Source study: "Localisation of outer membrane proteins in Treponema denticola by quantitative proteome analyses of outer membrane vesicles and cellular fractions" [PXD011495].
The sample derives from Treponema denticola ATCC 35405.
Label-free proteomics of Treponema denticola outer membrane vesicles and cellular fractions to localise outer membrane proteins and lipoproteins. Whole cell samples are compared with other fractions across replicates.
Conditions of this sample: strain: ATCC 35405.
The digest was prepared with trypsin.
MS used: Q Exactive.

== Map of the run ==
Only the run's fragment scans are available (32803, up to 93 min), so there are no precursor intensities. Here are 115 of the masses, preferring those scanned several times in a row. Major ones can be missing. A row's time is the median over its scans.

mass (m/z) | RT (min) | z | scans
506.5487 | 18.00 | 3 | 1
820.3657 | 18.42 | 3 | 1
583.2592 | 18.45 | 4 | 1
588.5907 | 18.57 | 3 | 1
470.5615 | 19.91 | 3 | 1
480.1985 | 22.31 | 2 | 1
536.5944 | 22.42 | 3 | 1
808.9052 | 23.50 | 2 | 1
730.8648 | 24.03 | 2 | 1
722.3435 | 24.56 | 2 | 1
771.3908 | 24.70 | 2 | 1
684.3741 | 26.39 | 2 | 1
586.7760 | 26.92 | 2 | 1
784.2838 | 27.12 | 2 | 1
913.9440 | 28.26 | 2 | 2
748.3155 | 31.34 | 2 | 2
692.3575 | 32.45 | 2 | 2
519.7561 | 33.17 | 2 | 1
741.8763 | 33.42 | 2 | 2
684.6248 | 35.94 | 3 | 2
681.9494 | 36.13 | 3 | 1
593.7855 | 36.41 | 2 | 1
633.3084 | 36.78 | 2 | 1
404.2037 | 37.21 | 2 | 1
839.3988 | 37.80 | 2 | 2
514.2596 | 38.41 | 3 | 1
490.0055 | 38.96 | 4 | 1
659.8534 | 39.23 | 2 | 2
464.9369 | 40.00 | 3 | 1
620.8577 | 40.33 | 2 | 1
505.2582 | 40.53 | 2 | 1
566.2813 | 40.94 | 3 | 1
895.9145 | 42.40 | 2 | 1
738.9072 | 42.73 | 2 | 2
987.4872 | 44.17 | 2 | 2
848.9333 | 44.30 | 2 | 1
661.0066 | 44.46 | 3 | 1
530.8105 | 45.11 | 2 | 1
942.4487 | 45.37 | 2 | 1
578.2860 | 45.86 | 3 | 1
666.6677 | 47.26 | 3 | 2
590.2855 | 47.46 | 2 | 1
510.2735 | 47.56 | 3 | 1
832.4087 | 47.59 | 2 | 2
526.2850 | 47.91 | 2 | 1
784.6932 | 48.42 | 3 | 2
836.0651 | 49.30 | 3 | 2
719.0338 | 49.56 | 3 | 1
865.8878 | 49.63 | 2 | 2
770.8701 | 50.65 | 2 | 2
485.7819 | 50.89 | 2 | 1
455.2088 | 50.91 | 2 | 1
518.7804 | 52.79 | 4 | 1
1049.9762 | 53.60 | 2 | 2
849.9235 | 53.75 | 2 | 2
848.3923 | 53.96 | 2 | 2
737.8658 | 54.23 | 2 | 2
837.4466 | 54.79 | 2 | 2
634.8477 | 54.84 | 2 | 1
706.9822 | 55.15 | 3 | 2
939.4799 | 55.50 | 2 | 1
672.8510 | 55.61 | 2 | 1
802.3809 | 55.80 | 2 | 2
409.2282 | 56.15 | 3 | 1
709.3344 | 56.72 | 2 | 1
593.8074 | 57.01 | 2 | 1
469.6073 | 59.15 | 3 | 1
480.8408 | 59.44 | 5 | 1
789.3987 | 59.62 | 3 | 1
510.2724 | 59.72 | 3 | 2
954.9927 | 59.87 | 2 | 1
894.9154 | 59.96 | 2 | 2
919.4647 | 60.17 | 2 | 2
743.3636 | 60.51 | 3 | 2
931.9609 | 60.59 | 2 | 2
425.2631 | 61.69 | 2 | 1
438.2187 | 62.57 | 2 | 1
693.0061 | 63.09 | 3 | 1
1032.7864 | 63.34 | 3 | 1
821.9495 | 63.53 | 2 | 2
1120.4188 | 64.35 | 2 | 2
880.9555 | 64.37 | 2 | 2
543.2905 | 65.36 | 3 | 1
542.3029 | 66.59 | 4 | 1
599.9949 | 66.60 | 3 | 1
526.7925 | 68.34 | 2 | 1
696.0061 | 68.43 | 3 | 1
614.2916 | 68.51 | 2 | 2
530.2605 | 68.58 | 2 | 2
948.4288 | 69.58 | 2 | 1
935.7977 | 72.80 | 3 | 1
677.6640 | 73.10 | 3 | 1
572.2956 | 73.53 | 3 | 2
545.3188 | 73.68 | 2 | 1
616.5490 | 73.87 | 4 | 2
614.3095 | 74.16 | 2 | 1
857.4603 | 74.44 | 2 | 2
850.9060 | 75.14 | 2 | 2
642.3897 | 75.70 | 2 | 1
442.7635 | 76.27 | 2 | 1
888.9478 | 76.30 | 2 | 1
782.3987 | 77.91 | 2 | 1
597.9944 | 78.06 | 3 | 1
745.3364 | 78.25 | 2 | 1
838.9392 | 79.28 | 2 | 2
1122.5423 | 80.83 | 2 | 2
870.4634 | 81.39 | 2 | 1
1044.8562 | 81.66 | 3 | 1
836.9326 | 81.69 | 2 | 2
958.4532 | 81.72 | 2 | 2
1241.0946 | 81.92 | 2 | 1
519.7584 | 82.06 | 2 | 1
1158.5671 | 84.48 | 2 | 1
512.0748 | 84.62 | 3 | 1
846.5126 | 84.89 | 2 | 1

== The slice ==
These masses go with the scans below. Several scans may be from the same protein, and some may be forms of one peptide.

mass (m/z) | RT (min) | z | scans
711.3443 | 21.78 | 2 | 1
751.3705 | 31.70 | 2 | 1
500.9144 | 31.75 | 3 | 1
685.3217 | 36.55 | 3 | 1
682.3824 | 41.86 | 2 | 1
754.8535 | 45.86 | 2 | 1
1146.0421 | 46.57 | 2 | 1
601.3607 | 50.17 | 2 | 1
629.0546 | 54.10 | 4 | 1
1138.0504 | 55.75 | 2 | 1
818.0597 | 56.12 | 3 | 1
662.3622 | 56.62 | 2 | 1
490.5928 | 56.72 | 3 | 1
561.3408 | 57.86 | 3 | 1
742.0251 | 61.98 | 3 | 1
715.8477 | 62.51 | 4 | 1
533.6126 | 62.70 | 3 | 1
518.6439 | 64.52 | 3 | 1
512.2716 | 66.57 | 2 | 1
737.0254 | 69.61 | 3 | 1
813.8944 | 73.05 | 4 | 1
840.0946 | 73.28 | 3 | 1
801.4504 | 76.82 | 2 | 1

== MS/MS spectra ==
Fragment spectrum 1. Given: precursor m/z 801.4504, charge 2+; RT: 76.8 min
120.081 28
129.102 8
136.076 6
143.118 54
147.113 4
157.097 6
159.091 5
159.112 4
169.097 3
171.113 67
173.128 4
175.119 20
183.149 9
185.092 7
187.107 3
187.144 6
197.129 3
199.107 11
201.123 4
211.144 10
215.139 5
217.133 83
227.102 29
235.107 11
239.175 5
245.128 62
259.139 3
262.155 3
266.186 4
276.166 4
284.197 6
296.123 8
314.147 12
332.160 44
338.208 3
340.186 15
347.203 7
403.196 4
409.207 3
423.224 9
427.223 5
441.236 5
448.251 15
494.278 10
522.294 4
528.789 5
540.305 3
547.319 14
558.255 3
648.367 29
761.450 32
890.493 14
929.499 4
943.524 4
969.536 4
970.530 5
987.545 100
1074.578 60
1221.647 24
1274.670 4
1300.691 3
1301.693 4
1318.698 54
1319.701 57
Proposed sequence: AVLPFSPELTVTATR - 99%
From: Uncharacterized protein (TDE_2708, Q73J68)
Peak assignments:
- y9+, 987.545
- int. PF-CO, 217.133
- b2+, 171.113
- int. PF, 245.128
- y10+, 1074.578
- y12+ 13C, 1319.701
- a2+, 143.118
- y12+, 1318.698
- int. PFS, 332.160
- y7+, 761.450
- int. PE, 227.102
- y6+, 648.367
- imm(F), 120.081
- y11+, 1221.647
- y1+, 175.119
- int. PEL, 340.186
- y4+, 448.251
- y5+, 547.319
- y8+, 890.493
- int. PFS-H2O, 314.147
- int. PE-CO, 199.107
- int. FS, 235.107
- y9++, 494.278
- int. LP, 211.144
- int. LP-CO, 183.149
- y3+, 347.203
- int. SP, 185.092
- b3+, 284.197
- int. SP-CO, 157.097
- int. LT-CO, 187.144
- int. PELT, 441.236
- int. LT, 215.139
- y10-H2O++, 528.789
- y2+, 276.166
- b3-H2O+, 266.186
- y9-H2O+, 969.536
- y12-H2O+ 13C, 1301.693
- int. TV, 201.123
- int. TV-CO, 173.128
- y12-H2O+, 1300.691
- y2-NH3+, 259.139
- int. PELTV, 540.305
- int. LT-H2O, 197.129
- int. PFSPE, 558.255

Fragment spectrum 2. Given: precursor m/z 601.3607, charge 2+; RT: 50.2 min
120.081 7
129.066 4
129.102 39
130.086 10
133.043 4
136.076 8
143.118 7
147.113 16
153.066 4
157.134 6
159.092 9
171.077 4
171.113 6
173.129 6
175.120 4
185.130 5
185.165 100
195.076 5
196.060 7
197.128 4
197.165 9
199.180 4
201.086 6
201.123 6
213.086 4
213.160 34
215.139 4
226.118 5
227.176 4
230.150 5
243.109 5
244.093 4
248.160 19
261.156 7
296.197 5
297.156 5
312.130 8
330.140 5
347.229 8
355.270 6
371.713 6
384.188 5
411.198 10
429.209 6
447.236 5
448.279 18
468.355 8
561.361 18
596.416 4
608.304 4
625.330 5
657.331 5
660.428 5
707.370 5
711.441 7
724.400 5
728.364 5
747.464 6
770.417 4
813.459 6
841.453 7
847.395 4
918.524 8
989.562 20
Proposed sequence: IVAGNSVLTVTK - 99%
From: Uncharacterized protein (TDE_2708, Q73J68)
Peak assignments:
- a2+, 185.165
- y1-H2O+, 129.102
- b2+, 213.160
- y10+, 989.562
- y2+, 248.160
- y5+, 561.361
- y4+, 448.279
- y1+, 147.113
- y1-NH3+, 130.086
- y3+, 347.229
- y9+, 918.524
- int. VA-CO, 143.118
- int. TV, 201.123
- int. VA, 171.113
- int. TV-CO, 173.129
- y7+, 747.464
- int. AGNS, 330.140
- y6+, 660.428
- int. AGN, 243.109
- y2-H2O+, 230.150
- int. LT, 215.139
- int. AG, 129.066
- int. LT-H2O, 197.128

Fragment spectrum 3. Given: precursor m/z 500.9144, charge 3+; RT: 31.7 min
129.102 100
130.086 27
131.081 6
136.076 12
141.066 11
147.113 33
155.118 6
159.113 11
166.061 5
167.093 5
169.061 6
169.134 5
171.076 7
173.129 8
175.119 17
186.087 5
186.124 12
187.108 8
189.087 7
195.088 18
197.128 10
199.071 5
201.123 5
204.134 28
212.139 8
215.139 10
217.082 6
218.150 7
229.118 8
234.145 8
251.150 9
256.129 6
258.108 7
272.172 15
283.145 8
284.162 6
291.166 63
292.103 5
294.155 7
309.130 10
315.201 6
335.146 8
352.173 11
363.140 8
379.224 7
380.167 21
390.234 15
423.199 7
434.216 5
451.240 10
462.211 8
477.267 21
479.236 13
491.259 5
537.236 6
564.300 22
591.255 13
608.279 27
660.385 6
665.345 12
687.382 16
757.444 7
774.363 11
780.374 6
Proposed sequence: ANGHVEIDTSSVSGK - 99%
From: Uncharacterized protein (TDE_2708, Q73J68)
Peak assignments:
- y1-H2O+, 129.102
- y3+, 291.166
- y1+, 147.113
- y2+, 204.134
- b6+, 608.279
- y1-NH3+, 130.086
- y6+, 564.300
- y5+, 477.267
- b4+, 380.167
- int. GH, 195.088
- y4+, 390.234
- b6-NH3+, 591.255
- b5+, 479.236
- y7+, 665.345
- y2-H2O+, 186.124
- a4+, 352.173
- int. NGH, 309.130
- a5+, 451.240
- y2-NH3+, 187.108
- b5-NH3+, 462.211
- int. VE, 229.118
- b4-NH3+, 363.140
- int. GHV, 294.155
- int. TS, 189.087
- int. GHVE, 423.199
- int. TS-H2O, 171.076
- y8+, 780.374
- b2-NH3+, 169.061
- int. DT, 217.082
- int. VE-CO, 201.123
- int. GH-CO, 167.093
- b2+, 186.087
- int. DT-H2O, 199.071

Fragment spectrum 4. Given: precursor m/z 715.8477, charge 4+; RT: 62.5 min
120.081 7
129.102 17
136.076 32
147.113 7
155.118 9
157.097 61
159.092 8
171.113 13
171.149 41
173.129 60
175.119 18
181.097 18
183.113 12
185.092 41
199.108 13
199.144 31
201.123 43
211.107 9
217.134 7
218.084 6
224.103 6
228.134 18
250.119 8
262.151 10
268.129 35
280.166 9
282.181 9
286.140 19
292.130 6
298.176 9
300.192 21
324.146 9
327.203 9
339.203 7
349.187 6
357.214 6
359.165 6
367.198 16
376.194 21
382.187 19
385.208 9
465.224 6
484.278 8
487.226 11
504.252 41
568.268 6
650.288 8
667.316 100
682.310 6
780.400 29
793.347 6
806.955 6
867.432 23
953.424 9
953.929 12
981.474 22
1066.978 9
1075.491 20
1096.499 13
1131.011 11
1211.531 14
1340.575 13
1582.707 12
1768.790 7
Proposed sequence: SPTVVVQPFHWNKEDDNSLYQNSR - 99%
From: Uncharacterized protein (TDE_2708, Q73J68)
Peak assignments:
- y5+, 667.316
- a2+, 157.097
- int. TV-CO, 173.129
- int. TV, 201.123
- int. VV-CO, 171.149
- y4+, 504.252
- b2+, 185.092
- b3-H2O+, 268.129
- imm(Y), 136.076
- int. VV, 199.144
- y6+, 780.400
- y7+, 867.432
- y8+, 981.474
- int. TVV, 300.192
- y3+, 376.194
- y17++, 1075.491
- y6-NH3++, 382.187
- b3+, 286.140
- y1+, 175.119
- int. VQ, 228.134
- int. PT-H2O, 181.097
- b4-H2O+, 367.198
- y10+, 1211.531
- y9+, 1096.499
- int. PT-CO, 171.113
- int. PT, 199.108
- y11+, 1340.575
- int. TV-H2O, 183.113
- y15++ 13C, 953.929
- y13+, 1582.707
- y18-NH3++, 1131.011
- y4-NH3+, 487.226
- y2+, 262.151
- int. PTV-H2O, 280.166
- int. HW, 324.146
- b4+, 385.208
- y17-NH3++, 1066.978
- y15++, 953.424
- int. TVV-H2O, 282.181
- int. VVQ, 327.203
- int. PTV, 298.176
- b5+, 484.278
- imm(W), 159.092
- y5-NH3+, 650.288
- y14+, 1768.790
- imm(F), 120.081
- y3-NH3+, 359.165
- int. PFHW, 568.268
- int. YQ, 292.130
- int. PFHWN, 682.310
- a4+, 357.214

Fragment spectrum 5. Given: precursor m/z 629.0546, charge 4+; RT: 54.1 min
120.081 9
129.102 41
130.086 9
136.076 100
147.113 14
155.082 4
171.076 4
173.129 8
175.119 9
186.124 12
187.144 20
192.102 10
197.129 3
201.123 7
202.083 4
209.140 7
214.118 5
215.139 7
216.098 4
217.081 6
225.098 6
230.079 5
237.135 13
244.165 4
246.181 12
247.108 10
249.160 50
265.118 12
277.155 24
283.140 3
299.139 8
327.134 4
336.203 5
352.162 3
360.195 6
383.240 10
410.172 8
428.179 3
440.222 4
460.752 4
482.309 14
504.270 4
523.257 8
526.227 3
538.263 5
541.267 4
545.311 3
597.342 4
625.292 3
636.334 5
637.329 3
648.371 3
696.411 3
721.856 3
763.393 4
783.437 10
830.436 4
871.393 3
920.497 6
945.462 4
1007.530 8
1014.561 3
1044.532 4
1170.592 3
Proposed sequence: LYYTITDNSGNTYSHSVDVHVK - 99%
From: Uncharacterized protein (TDE_2708, Q73J68)
Peak assignments:
- imm(Y), 136.076
- a2+, 249.160
- y1-H2O+, 129.102
- b2+, 277.155
- int. TI-CO, 187.144
- y4+, 482.309
- y1+, 147.113
- int. VH, 237.135
- y2+, 246.181
- int. YT, 265.118
- int. YT-H2O, 247.108
- y3+, 383.240
- y7+, 783.437
- y1-NH3+, 130.086
- b4-H2O+, 523.257
- y9+, 1007.530
- int. YYT-H2O, 410.172
- int. YY-CO, 299.139
- int. TI, 215.139
- int. VH-CO, 209.140
- y8+, 920.497
- int. SH, 225.098
- int. TD, 217.081
- int. DN, 230.079
- int. VHV, 336.203
- b4+, 541.267
- y8++, 460.752
- int. NS, 202.083
- b3+, 440.222
- y5+, 597.342
- y9++, 504.270
- int. YY, 327.134
- int. NT, 216.098
- int. DVH, 352.162
- y13++, 721.856
- y10+, 1170.592
- int. YYT, 428.179
- y6+, 696.411
- int. TI-H2O, 197.129
- y16-NH3++, 871.393

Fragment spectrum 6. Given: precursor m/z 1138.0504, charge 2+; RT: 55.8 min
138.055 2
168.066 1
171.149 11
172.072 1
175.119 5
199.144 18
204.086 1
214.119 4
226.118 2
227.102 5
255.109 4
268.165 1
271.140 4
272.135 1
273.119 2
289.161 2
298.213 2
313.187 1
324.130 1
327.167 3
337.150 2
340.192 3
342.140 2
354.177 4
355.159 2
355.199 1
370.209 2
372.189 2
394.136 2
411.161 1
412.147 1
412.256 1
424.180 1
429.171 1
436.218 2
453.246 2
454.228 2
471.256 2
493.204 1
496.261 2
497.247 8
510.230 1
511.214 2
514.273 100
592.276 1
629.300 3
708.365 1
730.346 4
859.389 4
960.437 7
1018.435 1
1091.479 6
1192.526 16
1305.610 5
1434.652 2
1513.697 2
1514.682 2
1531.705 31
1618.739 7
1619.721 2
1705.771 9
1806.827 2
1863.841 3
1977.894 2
Proposed sequence: VVVNGTSSPEITMTETDPQNR - 99%
From: Uncharacterized protein (TDE_2708, Q73J68)
Peak assignments:
- y4+, 514.273
- y13+, 1531.705
- b2+, 199.144
- y10+, 1192.526
- a2+, 171.149
- y15+, 1705.771
- y4-NH3+, 497.247
- y14+, 1618.739
- y8+, 960.437
- y9+, 1091.479
- y11+, 1305.610
- int. PE, 227.102
- y1+, 175.119
- int. VNG, 271.140
- y7+, 859.389
- y6+, 730.346
- int. NGT-H2O, 255.109
- int. VN, 214.119
- y17+, 1863.841
- y5+, 629.300
- int. PQ, 226.118
- int. NGT, 273.119
- b3+, 298.213
- y16+, 1806.827
- y2+, 289.161
- int. VVNG, 370.209
- y13-NH3+, 1514.682
- y13-H2O+, 1513.697
- int. VNGT, 372.189
- y12+, 1434.652
- y18+, 1977.894
- y4-H2O+, 496.261
- int. VVN, 313.187
- y2-NH3+, 272.135
- int. NG, 172.072
- b4+, 412.256

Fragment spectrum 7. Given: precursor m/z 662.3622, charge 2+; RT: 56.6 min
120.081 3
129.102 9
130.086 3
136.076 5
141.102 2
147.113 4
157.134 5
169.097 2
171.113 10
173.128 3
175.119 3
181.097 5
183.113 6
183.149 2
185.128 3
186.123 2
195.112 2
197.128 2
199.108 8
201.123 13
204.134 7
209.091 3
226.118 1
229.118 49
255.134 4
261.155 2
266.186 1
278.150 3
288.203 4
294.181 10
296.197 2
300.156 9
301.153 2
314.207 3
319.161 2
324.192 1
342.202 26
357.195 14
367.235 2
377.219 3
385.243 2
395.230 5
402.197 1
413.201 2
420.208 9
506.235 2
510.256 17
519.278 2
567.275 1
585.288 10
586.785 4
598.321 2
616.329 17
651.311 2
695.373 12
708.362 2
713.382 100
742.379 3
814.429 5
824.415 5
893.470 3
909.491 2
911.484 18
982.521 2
Proposed sequence: IDLAPTPPVTDGK - 99%
From: Uncharacterized protein (TDE_2708, Q73J68)
Peak assignments:
- y7+, 713.382
- b2+, 229.118
- b3+, 342.202
- y9+, 911.484
- int. PPVTD, 510.256
- y6+, 616.329
- y7++, 357.195
- a2+, 201.123
- y7-H2O+, 695.373
- int. PT-CO, 171.113
- int. PPV, 294.181
- y1-H2O+, 129.102
- y6-NH3++, 300.156
- y4+, 420.208
- int. PT, 199.108
- y2+, 204.134
- int. PT-H2O, 181.097
- int. LA-CO, 157.134
- y8+, 814.429
- b4-H2O+, 395.230
- y1+, 147.113
- y9-H2O+, 893.470
- int. LA, 185.128
- y1-NH3+, 130.086
- a3+, 314.207
- int. PP, 195.112
- int. AP, 169.097
- y3+, 319.161
- int. AP-CO, 141.102
- int. PVTD, 413.201
- y10+, 982.521
- y5+, 519.278
- y6-H2O+, 598.321
- y3-H2O+, 301.153
- y2-H2O+, 186.123
- int. PV, 197.128
- int. PPVTDG, 567.275
- b3-H2O+, 324.192
- y4-H2O+, 402.197

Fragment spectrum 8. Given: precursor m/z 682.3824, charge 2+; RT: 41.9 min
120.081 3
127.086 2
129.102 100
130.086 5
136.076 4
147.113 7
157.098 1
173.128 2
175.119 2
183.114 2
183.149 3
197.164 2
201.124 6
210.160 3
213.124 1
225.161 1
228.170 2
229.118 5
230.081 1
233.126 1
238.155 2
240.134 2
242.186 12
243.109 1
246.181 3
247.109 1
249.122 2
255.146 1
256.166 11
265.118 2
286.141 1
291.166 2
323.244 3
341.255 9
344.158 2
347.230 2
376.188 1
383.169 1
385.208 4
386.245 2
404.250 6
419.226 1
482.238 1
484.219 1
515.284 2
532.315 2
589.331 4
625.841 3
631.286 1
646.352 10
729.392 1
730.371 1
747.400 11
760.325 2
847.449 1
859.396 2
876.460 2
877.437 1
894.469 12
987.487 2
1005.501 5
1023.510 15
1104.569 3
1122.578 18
Proposed sequence: IKVEFTGGQGTVK - 99%
From: Uncharacterized protein (TDE_2708, Q73J68)
Peak assignments:
- y1-H2O+, 129.102
- y11+, 1122.578
- y10+, 1023.510
- y9+, 894.469
- b2+, 242.186
- y8+, 747.400
- y7+, 646.352
- b3+, 341.255
- y1+, 147.113
- y4+, 404.250
- int. TV, 201.124
- y10-H2O+, 1005.501
- int. VE, 229.118
- y1-NH3+, 130.086
- y6+, 589.331
- y2+, 246.181
- y11-H2O+, 1104.569
- b3-H2O+, 323.244
- imm(F), 120.081
- y12++, 625.841
- int. TGGQ, 344.158
- int. TV-CO, 173.128
- int. TV-H2O, 183.114
- y9-H2O+, 876.460
- y3+, 347.230
- y2-H2O+, 228.170
- y5-NH3+, 515.284
- int. FT, 249.122
- y8-H2O+, 729.392
- y9-NH3+, 877.437
- int. GGQ, 243.109
- int. VEF, 376.188
- y8-NH3+, 730.371
- b2-NH3+, 225.161

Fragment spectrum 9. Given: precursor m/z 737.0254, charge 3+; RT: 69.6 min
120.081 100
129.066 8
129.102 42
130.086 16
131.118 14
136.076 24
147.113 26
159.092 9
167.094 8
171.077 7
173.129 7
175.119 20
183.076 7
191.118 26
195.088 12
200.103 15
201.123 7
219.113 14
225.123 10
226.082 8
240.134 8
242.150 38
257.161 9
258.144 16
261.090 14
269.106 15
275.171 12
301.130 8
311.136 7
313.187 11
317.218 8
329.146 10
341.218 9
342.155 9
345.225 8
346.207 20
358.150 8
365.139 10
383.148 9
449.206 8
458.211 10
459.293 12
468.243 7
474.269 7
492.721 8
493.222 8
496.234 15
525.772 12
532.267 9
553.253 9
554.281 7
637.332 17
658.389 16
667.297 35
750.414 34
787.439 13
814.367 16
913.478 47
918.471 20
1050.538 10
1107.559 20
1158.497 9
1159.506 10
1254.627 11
Proposed sequence: HMNIGNFTSSSIMEAQLAQK at M+2 - 99%
From: Uncharacterized protein (TDE_2708, Q73J68)
Peak assignments:
- imm(F), 120.081
- y1-H2O+, 129.102
- int. QL, 242.150
- b6+, 667.297
- y1+, 147.113
- y3+, 346.207
- y8+, 918.471
- y1-NH3+, 130.086
- y2-NH3+, 258.144
- b7+, 814.367
- y6+, 658.389
- b2+, 269.106
- int. AQ, 200.103
- b4+, 496.234
- int. ME, 261.090
- y4+, 459.293
- y2+, 275.171
- int. AQL, 313.187
- b11-H2O+ 13C, 1159.506
- int. EAQ, 329.146
- b3-H2O+, 365.139
- b8++, 458.211
- b11-H2O+, 1158.497
- b3+, 383.148
- y2-H2O+, 257.161
- b5+, 553.253
- b9-H2O++ 13C, 493.222
- b9-H2O++, 492.721
- b8-H2O++, 449.206
- int. SI, 201.123
- int. SI-CO, 173.129
- int. EAQ-H2O, 311.136

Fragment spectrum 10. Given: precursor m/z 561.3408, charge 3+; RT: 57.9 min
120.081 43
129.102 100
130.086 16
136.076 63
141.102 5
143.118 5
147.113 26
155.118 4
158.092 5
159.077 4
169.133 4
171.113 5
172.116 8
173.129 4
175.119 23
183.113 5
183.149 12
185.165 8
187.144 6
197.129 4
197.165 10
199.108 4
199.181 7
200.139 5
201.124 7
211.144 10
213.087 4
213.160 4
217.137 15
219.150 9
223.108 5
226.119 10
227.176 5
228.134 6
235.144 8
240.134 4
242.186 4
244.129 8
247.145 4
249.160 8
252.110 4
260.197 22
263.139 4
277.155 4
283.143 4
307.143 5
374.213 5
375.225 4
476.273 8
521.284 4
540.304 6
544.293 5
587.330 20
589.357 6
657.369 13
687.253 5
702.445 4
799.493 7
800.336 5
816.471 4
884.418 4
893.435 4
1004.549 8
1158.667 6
Proposed sequence: KIIVDKDAPLITDIK - 99%
From: Uncharacterized protein (TDE_2708, Q73J68)
Peak assignments:
- y1-H2O+, 129.102
- y1+, 147.113
- y2+, 260.197
- y1-NH3+, 130.086
- y4+, 476.273
- y7+, 799.493
- y5+, 589.357
- b3-H2O++, 169.133
- y3+, 375.225
- b2+, 242.186
- y6+, 702.445

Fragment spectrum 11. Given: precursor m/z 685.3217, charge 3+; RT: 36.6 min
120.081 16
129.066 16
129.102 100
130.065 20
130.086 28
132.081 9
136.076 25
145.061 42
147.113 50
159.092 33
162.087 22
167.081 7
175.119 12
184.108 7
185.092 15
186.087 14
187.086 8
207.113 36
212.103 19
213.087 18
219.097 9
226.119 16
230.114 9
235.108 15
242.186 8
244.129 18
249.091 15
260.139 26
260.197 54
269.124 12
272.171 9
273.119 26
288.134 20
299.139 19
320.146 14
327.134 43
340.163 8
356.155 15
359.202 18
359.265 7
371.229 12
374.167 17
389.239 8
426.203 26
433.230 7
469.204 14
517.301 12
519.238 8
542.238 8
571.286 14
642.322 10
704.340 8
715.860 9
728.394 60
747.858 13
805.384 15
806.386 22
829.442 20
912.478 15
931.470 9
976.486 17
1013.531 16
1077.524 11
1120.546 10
Proposed sequence: SGQTWSSDKTM(+15.99)TPNGAELK - 99%
From: Uncharacterized protein (TDE_2708, Q73J68)
Peak assignments:
- y1-H2O+, 129.102
- y7+, 728.394
- y2+, 260.197
- y1+, 147.113
- b2+, 145.061
- imm(W), 159.092
- y1-NH3+, 130.086
- b3+, 273.119
- y8+, 829.442
- b4+, 374.167
- y9+, 976.486
- y10-CH4SO+, 1013.531
- b4-H2O+, 356.155
- y9-CH4SO+, 912.478
- int. PNGAE, 469.204
- y14++, 747.858
- y5+, 517.301
- int. PNG, 269.124
- y3-H2O+, 371.229
- y10+, 1077.524
- y14-CH4SO++, 715.860
- y3+, 389.239
- int. PNGA, 340.163
- y2-H2O+, 242.186
- b5-H2O+, 542.238
- y13++, 704.340

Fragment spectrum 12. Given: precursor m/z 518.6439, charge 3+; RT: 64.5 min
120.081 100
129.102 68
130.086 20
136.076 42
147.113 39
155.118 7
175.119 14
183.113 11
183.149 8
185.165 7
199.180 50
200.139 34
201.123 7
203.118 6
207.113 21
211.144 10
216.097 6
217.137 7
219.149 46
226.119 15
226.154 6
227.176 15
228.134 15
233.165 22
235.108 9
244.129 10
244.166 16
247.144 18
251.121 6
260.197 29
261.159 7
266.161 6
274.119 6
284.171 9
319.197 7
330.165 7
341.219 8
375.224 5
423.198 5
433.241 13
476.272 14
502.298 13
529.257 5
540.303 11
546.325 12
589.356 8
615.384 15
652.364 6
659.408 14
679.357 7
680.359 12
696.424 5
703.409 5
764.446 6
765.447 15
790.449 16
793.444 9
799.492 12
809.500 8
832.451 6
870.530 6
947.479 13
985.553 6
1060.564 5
Against scan 10, this peptide measures about 128.09 Da lighter. Recurring here: that scan's y1+, y2+, y3+, y4+, y5+ and y7+.
Proposed sequence: IIVDKDAPLITDIK - 99%
From: Uncharacterized protein (TDE_2708, Q73J68)
Peak assignments:
- y1-H2O+, 129.102
- a2+, 199.180
- y1+, 147.113
- y2+, 260.197
- y1-NH3+, 130.086
- b2+, 227.176
- y4+, 476.272
- y7+, 799.492
- int. PLITD, 540.303
- y5+, 589.356
- int. ITD, 330.165
- y9+, 985.553
- y8+, 870.530
- y3+, 375.224

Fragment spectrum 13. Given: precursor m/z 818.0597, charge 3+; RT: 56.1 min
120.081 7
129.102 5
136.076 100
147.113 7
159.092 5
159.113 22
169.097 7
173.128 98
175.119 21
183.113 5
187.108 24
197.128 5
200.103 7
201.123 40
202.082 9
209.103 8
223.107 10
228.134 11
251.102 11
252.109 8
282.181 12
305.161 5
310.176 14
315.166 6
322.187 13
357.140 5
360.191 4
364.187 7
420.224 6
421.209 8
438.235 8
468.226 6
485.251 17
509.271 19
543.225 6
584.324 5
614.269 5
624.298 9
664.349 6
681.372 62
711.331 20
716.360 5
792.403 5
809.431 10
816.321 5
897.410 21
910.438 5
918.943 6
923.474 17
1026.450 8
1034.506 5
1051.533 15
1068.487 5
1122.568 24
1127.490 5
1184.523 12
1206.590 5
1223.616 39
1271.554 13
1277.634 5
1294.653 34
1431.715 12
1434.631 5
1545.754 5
Proposed sequence: VSINSDGSFNHATAQNQPVYFR - 99%
From: Uncharacterized protein (TDE_2708, Q73J68)
Peak assignments:
- imm(Y), 136.076
- y5+, 681.372
- y10+, 1223.616
- y11+, 1294.653
- b2+, 187.108
- y9+, 1122.568
- a2+, 159.113
- y1+, 175.119
- y7+, 923.474
- y3+, 485.251
- y8+, 1051.533
- y2+, 322.187
- b3-H2O+, 282.181
- y12+, 1431.715
- int. IN, 228.134
- y6+, 809.431
- int. NS, 202.082
- int. NH, 252.109
- int. HA, 209.103
- imm(F), 120.081
- b2-H2O+, 169.097
- int. AQ, 200.103
- y5-NH3+, 664.349
- int. SIN, 315.166
- y3-NH3+, 468.226
- y16++, 918.943
- y13+, 1545.754
- y4+, 584.324
- y6-NH3+, 792.403
- y10-NH3+, 1206.590
- y8-NH3+, 1034.506
- y12++, 716.360
- y11-NH3+, 1277.634
- y19-NH3++, 1068.487
- y2-NH3+, 305.161
- y16-NH3++, 910.438
- int. PV, 197.128
- int. PVY, 360.191
Probably mixed in: SLYSGTEWSDAQYK/2 at m/z 817.87, with y1+ 147.113, b2+ 201.123, y2+ 310.176, b3+ 364.187, y3+ 438.235, y4+ 509.271, y5+ 624.298, y6+ 711.331, y7+ 897.410, y8+ 1026.450, y10+ 1184.523, y11+ 1271.554

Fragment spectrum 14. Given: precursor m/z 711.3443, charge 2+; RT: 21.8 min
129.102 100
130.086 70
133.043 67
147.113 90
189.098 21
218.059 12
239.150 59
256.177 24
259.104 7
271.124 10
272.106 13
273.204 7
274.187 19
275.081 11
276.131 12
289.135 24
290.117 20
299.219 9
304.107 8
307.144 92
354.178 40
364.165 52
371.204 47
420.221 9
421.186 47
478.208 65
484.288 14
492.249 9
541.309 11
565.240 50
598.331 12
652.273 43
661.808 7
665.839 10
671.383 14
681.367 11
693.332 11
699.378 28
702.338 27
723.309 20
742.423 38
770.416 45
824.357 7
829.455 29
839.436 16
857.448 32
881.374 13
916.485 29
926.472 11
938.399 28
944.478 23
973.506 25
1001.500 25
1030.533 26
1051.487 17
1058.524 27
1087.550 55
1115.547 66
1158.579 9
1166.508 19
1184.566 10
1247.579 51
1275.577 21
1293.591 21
Proposed sequence: VRDLGGTASSGGGC(+57.02)K - 99%
From: Uncharacterized protein (TDE_2708, Q73J68)
Peak assignments:
- y1-H2O+, 129.102
- y2+, 307.144
- y1+, 147.113
- y1-NH3+, 130.086
- imm(C(cam)), 133.043
- b13+, 1115.547
- y5+, 478.208
- b2-NH3+, 239.150
- a13+, 1087.550
- y3+, 364.165
- a14+, 1247.579
- y6+, 565.240
- b3+, 371.204
- y4+, 421.186
- b8+, 770.416
- y7+, 652.273
- b3-NH3+, 354.178
- a8+, 742.423
- b9+, 857.448
- a9+, 829.455
- a10+, 916.485
- b7+, 699.378
- y11+, 938.399
- b12+, 1058.524
- prec-H2O++, 702.338
- a12+, 1030.533
- a11+, 973.506
- b11+, 1001.500
- y2-H2O+, 289.135
- b2+, 256.177
- b10+, 944.478
- b14+, 1275.577
- y8+, 723.309
- y2-NH3+, 290.117
- y13+, 1166.508
- y12+, 1051.487
- b9-H2O+, 839.436
- b4+, 484.288
- a7+, 671.383
- y10+, 881.374
- int. GC(+57.02), 218.059
- b6+, 598.331
- int. GGC(+57.02), 275.081
- b5+, 541.309
- b7-H2O+, 681.367
- b10-H2O+, 926.472
- b11-H2O++, 492.249
- b9-H2O++, 420.221
- int. SGGG, 259.104
- y14++, 661.808
- y9+, 824.357

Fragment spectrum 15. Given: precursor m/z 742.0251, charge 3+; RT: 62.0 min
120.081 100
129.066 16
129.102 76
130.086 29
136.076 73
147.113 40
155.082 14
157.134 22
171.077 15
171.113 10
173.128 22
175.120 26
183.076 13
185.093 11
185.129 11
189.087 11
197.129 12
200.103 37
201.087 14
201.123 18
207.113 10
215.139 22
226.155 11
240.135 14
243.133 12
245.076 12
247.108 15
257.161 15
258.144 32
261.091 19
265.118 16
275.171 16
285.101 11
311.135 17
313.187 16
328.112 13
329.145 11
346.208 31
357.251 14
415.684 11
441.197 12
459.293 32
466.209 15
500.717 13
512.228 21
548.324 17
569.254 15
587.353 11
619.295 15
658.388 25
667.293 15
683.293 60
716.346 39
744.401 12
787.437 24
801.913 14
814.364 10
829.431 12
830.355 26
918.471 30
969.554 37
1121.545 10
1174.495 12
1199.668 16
Proposed sequence: HM(+15.99)NIGNFTSSSIMEAQLAQK at M+1 - 95%
From: Uncharacterized protein (TDE_2708, Q73J68)
Peak assignments:
- imm(F), 120.081
- y1-H2O+, 129.102
- b6+, 683.293
- y1+, 147.113
- int. AQ, 200.103
- y4+, 459.293
- y2-NH3+, 258.144
- y3+, 346.208
- y8+, 918.471
- y1-NH3+, 130.086
- b7+, 830.355
- y6+, 658.388
- y7+, 787.437
- int. LA-CO, 157.134
- int. SI-CO, 173.128
- b4+, 512.228
- int. ME, 261.091
- int. SI, 201.123
- int. EAQ-H2O, 311.135
- y2+, 275.171
- int. AQL, 313.187
- y2-H2O+, 257.161
- b5+, 569.254
- b6-CH4SO+, 619.295
- b8++, 466.209
- int. TS-H2O, 171.077
- int. EA, 201.087
- b9-H2O++, 500.717
- int. EA-H2O, 183.076
- b11-H2O+, 1174.495
- b2+, 285.101
- b7++, 415.684
- int. EAQ, 329.145
- y5+, 587.353
- int. TS, 189.087
- int. LA, 185.129
- int. IG, 171.113

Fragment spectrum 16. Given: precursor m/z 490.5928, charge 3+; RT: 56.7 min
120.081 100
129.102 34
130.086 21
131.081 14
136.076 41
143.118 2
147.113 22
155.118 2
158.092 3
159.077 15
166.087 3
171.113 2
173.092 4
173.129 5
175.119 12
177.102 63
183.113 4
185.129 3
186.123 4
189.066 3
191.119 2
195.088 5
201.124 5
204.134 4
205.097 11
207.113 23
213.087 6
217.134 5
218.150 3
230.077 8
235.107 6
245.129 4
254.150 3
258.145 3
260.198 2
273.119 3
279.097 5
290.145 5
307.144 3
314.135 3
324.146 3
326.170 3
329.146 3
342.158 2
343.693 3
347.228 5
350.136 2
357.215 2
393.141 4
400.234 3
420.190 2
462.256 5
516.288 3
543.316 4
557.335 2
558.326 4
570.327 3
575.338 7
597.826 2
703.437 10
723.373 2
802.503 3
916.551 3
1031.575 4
Proposed sequence: GFAYDNVKIDSIK - 99%
From: Uncharacterized protein (TDE_2708, Q73J68)
Peak assignments:
- imm(F), 120.081
- a2+, 177.102
- imm(Y), 136.076
- y1-H2O+, 129.102
- int. AY-CO, 207.113
- y1+, 147.113
- y1-NH3+, 130.086
- b2+, 205.097
- y6+, 703.437
- int. DN, 230.077
- y5+, 575.338
- int. AY, 235.107
- int. SI-CO, 173.129
- y3+, 347.228
- y4+, 462.256
- int. SI, 201.124
- int. YD, 279.097
- int. YDN, 393.141
- int. SI-H2O, 183.113
- y9+, 1031.575
- y7+, 802.503
- y9++, 516.288
- int. DNV, 329.146
- y8+, 916.551
- y2+, 260.198
- int. AYD, 350.136
- y5-H2O+, 557.335
- int. KID, 357.215
- y10++, 597.826

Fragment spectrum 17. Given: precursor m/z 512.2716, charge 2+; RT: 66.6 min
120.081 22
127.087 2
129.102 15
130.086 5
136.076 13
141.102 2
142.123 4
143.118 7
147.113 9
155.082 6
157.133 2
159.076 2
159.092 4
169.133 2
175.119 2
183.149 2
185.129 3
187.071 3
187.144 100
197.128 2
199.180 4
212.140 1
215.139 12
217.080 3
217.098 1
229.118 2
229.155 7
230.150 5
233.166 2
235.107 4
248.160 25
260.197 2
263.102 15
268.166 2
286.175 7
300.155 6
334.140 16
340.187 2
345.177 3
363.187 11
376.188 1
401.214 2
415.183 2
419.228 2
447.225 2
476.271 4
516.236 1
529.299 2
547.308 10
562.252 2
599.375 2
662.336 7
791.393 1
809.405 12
Proposed sequence: TLFDALDTK - 99%
From: Uncharacterized protein (TDE_2708, Q73J68)
Peak assignments:
- a2+, 187.144
- y2+, 248.160
- imm(F), 120.081
- int. FDA, 334.140
- int. FD, 263.102
- y1-H2O+, 129.102
- b2+, 215.139
- y7+, 809.405
- y3+, 363.187
- y5+, 547.308
- y1+, 147.113
- y6+, 662.336
- int. DAL, 300.155
- y1-NH3+, 130.086
- y2-H2O+, 230.150
- y4+, 476.271
- int. FD-CO, 235.107
- int. AL, 185.129
- y3-H2O+, 345.177
- int. DT, 217.080
- int. DA, 187.071
- int. AL-CO, 157.133
- int. LD, 229.118
- int. DALD, 415.183
- b2-H2O+, 197.128
- int. DA-CO, 159.076
- int. LFDA, 447.225
- y5-H2O+, 529.299
- int. LFD, 376.188
- y7-H2O+, 791.393

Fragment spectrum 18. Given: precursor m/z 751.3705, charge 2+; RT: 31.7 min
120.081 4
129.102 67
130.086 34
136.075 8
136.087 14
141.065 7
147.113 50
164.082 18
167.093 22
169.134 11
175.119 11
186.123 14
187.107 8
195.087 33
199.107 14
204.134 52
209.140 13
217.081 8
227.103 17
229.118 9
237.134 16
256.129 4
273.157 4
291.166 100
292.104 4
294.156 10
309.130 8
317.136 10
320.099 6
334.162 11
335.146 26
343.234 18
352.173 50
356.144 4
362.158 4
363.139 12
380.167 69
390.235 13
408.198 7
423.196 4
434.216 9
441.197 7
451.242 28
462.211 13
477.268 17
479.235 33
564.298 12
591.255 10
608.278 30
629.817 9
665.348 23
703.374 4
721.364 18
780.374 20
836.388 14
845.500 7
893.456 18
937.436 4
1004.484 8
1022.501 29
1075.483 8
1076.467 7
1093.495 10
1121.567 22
Proposed sequence: ANGHVEIDTSSVSGK at M+1 - 99%
From: Uncharacterized protein (TDE_2708, Q73J68)
Peak assignments:
- y3+, 291.166
- b4+, 380.167
- y1-H2O+, 129.102
- y2+, 204.134
- y1+, 147.113
- a4+, 352.173
- y1-NH3+, 130.086
- b5+, 479.235
- int. GH, 195.087
- b6+, 608.278
- y10+, 1022.501
- a5+, 451.242
- y7+, 665.348
- y11+, 1121.567
- int. GH-CO, 167.093
- y8+, 780.374
- b7+, 721.364
- y9+, 893.456
- y5+, 477.268
- int. HV, 237.134
- y2-H2O+, 186.123
- b8+, 836.388
- int. HV-CO, 209.140
- y4+, 390.235
- b5-NH3+, 462.211
- y6+, 564.298
- b4-NH3+, 363.139
- int. GHV, 294.156
- b6-NH3+, 591.255
- b11-H2O+, 1093.495
- int. VE, 229.118
- y12++, 629.817
- int. DT, 217.081
- y2-NH3+, 187.107
- int. NGH, 309.130
- y10-H2O+, 1004.484
- int. NGHV, 408.198
- y3-H2O+, 273.157
- int. GHVE, 423.196
- b4-H2O+, 362.158
- b9+, 937.436

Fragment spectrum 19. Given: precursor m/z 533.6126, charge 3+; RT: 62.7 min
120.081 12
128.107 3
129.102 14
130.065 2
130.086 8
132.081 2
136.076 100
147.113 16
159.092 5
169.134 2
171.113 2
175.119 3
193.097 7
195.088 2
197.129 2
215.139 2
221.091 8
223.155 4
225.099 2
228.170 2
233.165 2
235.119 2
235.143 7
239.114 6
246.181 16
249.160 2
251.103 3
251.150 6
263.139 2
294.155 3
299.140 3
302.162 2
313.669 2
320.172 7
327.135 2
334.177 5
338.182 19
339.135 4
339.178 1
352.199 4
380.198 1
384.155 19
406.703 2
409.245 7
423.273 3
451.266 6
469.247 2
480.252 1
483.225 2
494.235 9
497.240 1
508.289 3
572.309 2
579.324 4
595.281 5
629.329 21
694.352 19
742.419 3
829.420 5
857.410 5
Proposed sequence: VTHLGADYLGYYVK - 99%
From: Uncharacterized protein (TDE_2708, Q73J68)
Peak assignments:
- imm(Y), 136.076
- y5+, 629.329
- int. GYY, 384.155
- b7+, 694.352
- b3+, 338.182
- y2+, 246.181
- y1+, 147.113
- y1-H2O+, 129.102
- y1-NH3+, 130.086
- int. GY, 221.091
- y3+, 409.245
- int. GY-CO, 193.097
- int. YV-CO, 235.143
- b3-H2O+, 320.172
- int. HL, 251.150
- b4+, 451.266
- int. TH, 239.114
- b8+, 857.410
- a8+, 829.420
- int. YLG, 334.177
- b6+, 579.324
- int. THL, 352.199
- int. HL-CO, 223.155
- int. YY-CO, 299.140
- y6+, 742.419
- b5+, 508.289
- a4+, 423.273
- y4+, 572.309
- y2-H2O+, 228.170
- int. YY, 327.135
- int. LG, 171.113
- int. YV, 263.139
- int. GYYV, 483.225
- int. YLGY, 497.240

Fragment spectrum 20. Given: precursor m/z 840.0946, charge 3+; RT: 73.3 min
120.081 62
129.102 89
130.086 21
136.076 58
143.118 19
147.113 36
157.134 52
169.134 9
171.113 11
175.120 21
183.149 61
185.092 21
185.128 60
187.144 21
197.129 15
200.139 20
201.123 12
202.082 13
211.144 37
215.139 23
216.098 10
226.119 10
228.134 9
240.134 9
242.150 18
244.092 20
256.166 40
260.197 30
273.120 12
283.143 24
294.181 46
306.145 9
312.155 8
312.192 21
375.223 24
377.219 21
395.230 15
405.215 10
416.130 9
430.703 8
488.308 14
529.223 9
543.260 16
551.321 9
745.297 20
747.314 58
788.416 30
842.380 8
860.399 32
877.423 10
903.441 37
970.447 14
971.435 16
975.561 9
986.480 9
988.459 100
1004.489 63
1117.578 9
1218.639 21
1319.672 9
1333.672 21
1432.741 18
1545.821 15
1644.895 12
Proposed sequence: KGDDTTELQPLTTITN(+0.98)GNEIDLK at M+1 - 90%
From: Uncharacterized protein (TDE_2708, Q73J68)
Peak assignments:
- b9+, 988.459
- y1-H2O+, 129.102
- y9+, 1004.489
- b7+, 747.314
- int. PLT-H2O, 294.181
- y8+, 903.441
- y1+, 147.113
- b8+, 860.399
- y2+, 260.197
- y7+, 788.416
- b3-H2O+, 283.143
- y3+, 375.223
- y1-NH3+, 130.086
- int. PLT, 312.192
- y13+, 1432.741
- b10++, 543.260
- b9-NH3+, 971.435
- b9-H2O+, 970.447
- y4+, 488.308
- y12+, 1319.672
- y9-H2O+, 986.480
- y10+, 1117.578
- b8++, 430.703

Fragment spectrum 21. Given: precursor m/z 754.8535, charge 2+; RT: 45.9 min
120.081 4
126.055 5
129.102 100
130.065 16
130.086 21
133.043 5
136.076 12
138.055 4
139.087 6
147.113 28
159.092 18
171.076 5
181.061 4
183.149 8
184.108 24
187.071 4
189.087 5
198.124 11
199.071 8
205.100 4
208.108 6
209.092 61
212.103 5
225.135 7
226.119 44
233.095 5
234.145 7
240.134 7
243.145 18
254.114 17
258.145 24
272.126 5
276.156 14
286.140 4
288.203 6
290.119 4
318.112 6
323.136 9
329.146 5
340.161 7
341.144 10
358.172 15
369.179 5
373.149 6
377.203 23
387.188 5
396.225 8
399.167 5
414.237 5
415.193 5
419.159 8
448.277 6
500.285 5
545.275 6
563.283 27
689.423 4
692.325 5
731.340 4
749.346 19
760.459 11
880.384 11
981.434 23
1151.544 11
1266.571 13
Proposed sequence: NKDGITMGEWTEK - 99%
From: Uncharacterized protein (TDE_2708, Q73J68)
Peak assignments:
- y1-H2O+, 129.102
- b2-NH3+, 226.119
- y1+, 147.113
- y4+, 563.283
- y2-H2O+, 258.145
- y8+, 981.434
- y3+, 377.203
- y1-NH3+, 130.086
- y6+, 749.346
- b2+, 243.145
- imm(W), 159.092
- b3+, 358.172
- y2+, 276.156
- y11+, 1266.571
- y7+, 880.384
- y10+, 1151.544
- b3-NH3+, 341.144
- int. TMGE, 419.159
- b3-H2O+, 340.161
- b2-H2O+, 225.135
- int. GEW, 373.149
- y4-H2O+, 545.275
- int. MGE, 318.112
- int. KDGI, 414.237
- int. DGIT, 387.188
- int. TM, 233.095
- b4+, 415.193
- y5+, 692.325
- int. DGI, 286.140
- int. TM-CO, 205.100
- int. TMG, 290.119
- int. GE, 187.071
- y6-H2O+, 731.340

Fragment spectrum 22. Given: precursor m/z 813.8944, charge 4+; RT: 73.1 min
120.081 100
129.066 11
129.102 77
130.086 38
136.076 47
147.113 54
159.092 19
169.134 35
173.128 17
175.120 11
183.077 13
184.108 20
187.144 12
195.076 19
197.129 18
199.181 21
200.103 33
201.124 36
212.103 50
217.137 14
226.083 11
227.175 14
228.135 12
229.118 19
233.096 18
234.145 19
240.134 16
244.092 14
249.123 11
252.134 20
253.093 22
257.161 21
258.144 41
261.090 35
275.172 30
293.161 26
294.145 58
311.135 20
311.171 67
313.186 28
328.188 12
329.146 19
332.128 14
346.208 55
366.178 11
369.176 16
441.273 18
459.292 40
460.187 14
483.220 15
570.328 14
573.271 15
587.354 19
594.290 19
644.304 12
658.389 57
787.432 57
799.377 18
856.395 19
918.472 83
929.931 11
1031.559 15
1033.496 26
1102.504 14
Proposed sequence: NPVGDYGVDKHMNIGNFTSSSIMEAQLAQK at M+1 - 99%
From: Uncharacterized protein (TDE_2708, Q73J68)
Peak assignments:
- imm(F), 120.081
- y8+, 918.472
- y1-H2O+, 129.102
- b3+, 311.171
- b3-NH3+, 294.145
- y7+, 787.432
- y6+, 658.389
- y3+, 346.208
- y1+, 147.113
- b2+, 212.103
- imm(Y), 136.076
- y2-NH3+, 258.144
- y4+, 459.292
- y1-NH3+, 130.086
- int. SI, 201.124
- int. ME, 261.090
- int. PV-CO, 169.134
- int. AQ, 200.103
- y2+, 275.172
- int. AQL, 313.186
- b3-H2O+, 293.161
- y2-H2O+, 257.161
- a2+, 184.108
- int. EAQ-H2O, 311.135
- y5+, 587.354
- b16++, 856.395
- b2-NH3+, 195.076
- int. EAQ, 329.146
- int. ME-CO, 233.096
- int. PV, 197.129
- b15++, 799.377
- int. SI-CO, 173.128
- int. PVGD, 369.176
- b5+, 483.220
- y9+, 1031.559
- y5-NH3+, 570.328
- int. MEAQ, 460.187
- int. MEA, 332.128
- int. NI, 228.135
- int. FT, 249.123
- b17++, 929.931

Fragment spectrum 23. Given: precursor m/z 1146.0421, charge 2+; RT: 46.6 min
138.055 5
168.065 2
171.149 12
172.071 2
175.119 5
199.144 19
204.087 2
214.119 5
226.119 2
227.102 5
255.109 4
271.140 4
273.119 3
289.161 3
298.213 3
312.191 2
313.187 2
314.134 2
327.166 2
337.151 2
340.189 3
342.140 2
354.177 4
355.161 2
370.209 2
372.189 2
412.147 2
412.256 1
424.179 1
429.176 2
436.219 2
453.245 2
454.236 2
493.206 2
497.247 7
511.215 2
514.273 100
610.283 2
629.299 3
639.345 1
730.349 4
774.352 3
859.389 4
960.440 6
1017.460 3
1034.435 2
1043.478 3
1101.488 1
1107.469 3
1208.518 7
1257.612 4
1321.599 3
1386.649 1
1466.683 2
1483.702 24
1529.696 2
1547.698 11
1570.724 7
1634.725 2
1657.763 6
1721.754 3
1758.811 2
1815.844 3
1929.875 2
Relative to scan 6, the neutral mass is about 15.98 Da heavier. Recurring here: scan 6's b4+, y1+, y2+, y4+, y5+, y6+, y7+ and y8+. Moved by the same mass: scan 6's y9+ to 1107.469, y10+ to 1208.518, y11+ to 1321.599, y13+ to 1547.698, y14+ to 1634.725.
Proposed sequence: VVVNGTSSPEITM(+15.99)TETDPQNR - 99%
From: Uncharacterized protein (TDE_2708, Q73J68)
Peak assignments:
- y4+, 514.273
- y13-CH4SO+, 1483.702
- b2+, 199.144
- a2+, 171.149
- y13+, 1547.698
- y10+, 1208.518
- y14-CH4SO+, 1570.724
- y4-NH3+, 497.247
- y15-CH4SO+, 1657.763
- y8+, 960.440
- int. VN, 214.119
- y1+, 175.119
- int. PE, 227.102
- y11-CH4SO+, 1257.612
- y6+, 730.349
- int. VNG, 271.140
- y7+, 859.389
- int. NGT-H2O, 255.109
- int. NGT, 273.119
- y15+, 1721.754
- y9-CH4SO+, 1043.478
- y9+, 1107.469
- y5+, 629.299
- y2+, 289.161
- y11+, 1321.599
- b3+, 298.213
- y13++, 774.352
- y14+, 1634.725
- int. VVNG, 370.209
- y16-CH4SO+, 1758.811
- int. PQ, 226.119
- int. NG, 172.071
- int. VVN, 313.187
- y18-CH4SO+, 1929.875
- y13-H2O+, 1529.696
- int. VNGT, 372.189
- int. SPE, 314.134
- b4+, 412.256
- b7-H2O+, 639.345
- y12-CH4SO+, 1386.649

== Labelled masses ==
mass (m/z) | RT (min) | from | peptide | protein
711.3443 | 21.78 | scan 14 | VRDLGGTASSGGGC(+57.02)K | Uncharacterized protein (Q73J68)
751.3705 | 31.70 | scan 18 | ANGHVEIDTSSVSGK at M+1 | Uncharacterized protein (Q73J68)
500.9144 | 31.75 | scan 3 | ANGHVEIDTSSVSGK | Uncharacterized protein (Q73J68)
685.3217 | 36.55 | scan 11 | SGQTWSSDKTM(+15.99)TPNGAELK | Uncharacterized protein (Q73J68)
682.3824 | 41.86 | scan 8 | IKVEFTGGQGTVK | Uncharacterized protein (Q73J68)
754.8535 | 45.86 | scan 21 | NKDGITMGEWTEK | Uncharacterized protein (Q73J68)
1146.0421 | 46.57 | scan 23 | VVVNGTSSPEITM(+15.99)TETDPQNR | Uncharacterized protein (Q73J68)
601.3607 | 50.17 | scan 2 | IVAGNSVLTVTK | Uncharacterized protein (Q73J68)
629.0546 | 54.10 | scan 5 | LYYTITDNSGNTYSHSVDVHVK | Uncharacterized protein (Q73J68)
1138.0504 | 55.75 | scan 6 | VVVNGTSSPEITMTETDPQNR | Uncharacterized protein (Q73J68)
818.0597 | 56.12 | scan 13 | VSINSDGSFNHATAQNQPVYFR | Uncharacterized protein (Q73J68)
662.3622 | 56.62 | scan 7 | IDLAPTPPVTDGK | Uncharacterized protein (Q73J68)
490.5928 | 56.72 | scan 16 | GFAYDNVKIDSIK | Uncharacterized protein (Q73J68)
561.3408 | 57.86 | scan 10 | KIIVDKDAPLITDIK | Uncharacterized protein (Q73J68)
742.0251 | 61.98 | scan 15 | HM(+15.99)NIGNFTSSSIMEAQLAQK at M+1 | Uncharacterized protein (Q73J68)
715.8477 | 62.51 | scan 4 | SPTVVVQPFHWNKEDDNSLYQNSR | Uncharacterized protein (Q73J68)
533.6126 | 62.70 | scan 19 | VTHLGADYLGYYVK | Uncharacterized protein (Q73J68)
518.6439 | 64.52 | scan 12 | IIVDKDAPLITDIK | Uncharacterized protein (Q73J68)
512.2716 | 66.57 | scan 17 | TLFDALDTK | Uncharacterized protein (Q73J68)
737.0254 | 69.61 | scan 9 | HMNIGNFTSSSIMEAQLAQK at M+2 | Uncharacterized protein (Q73J68)
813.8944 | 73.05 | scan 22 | NPVGDYGVDKHMNIGNFTSSSIMEAQLAQK at M+1 | Uncharacterized protein (Q73J68)
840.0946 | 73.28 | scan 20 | KGDDTTELQPLTTITN(+0.98)GNEIDLK at M+1 | Uncharacterized protein (Q73J68)
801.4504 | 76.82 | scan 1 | AVLPFSPELTVTATR | Uncharacterized protein (Q73J68)

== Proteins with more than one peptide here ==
- Scans 1, 2, 3, 4, 5, 6, 7, 8, 9, 10, 11, 12, 13, 14, 15, 16, 17, 18, 19, 20, 21, 22 and 23: 20 peptides of Uncharacterized protein (TDE_2708, Q73J68). These scans cover residues 797-818, 823-835, 837-851, 977-1033, 1091-1111, 1126-1138, 1141-1162, 1217-1229, 1234-1256, 1298-1345 and 1350-1410 of its 2120 residues.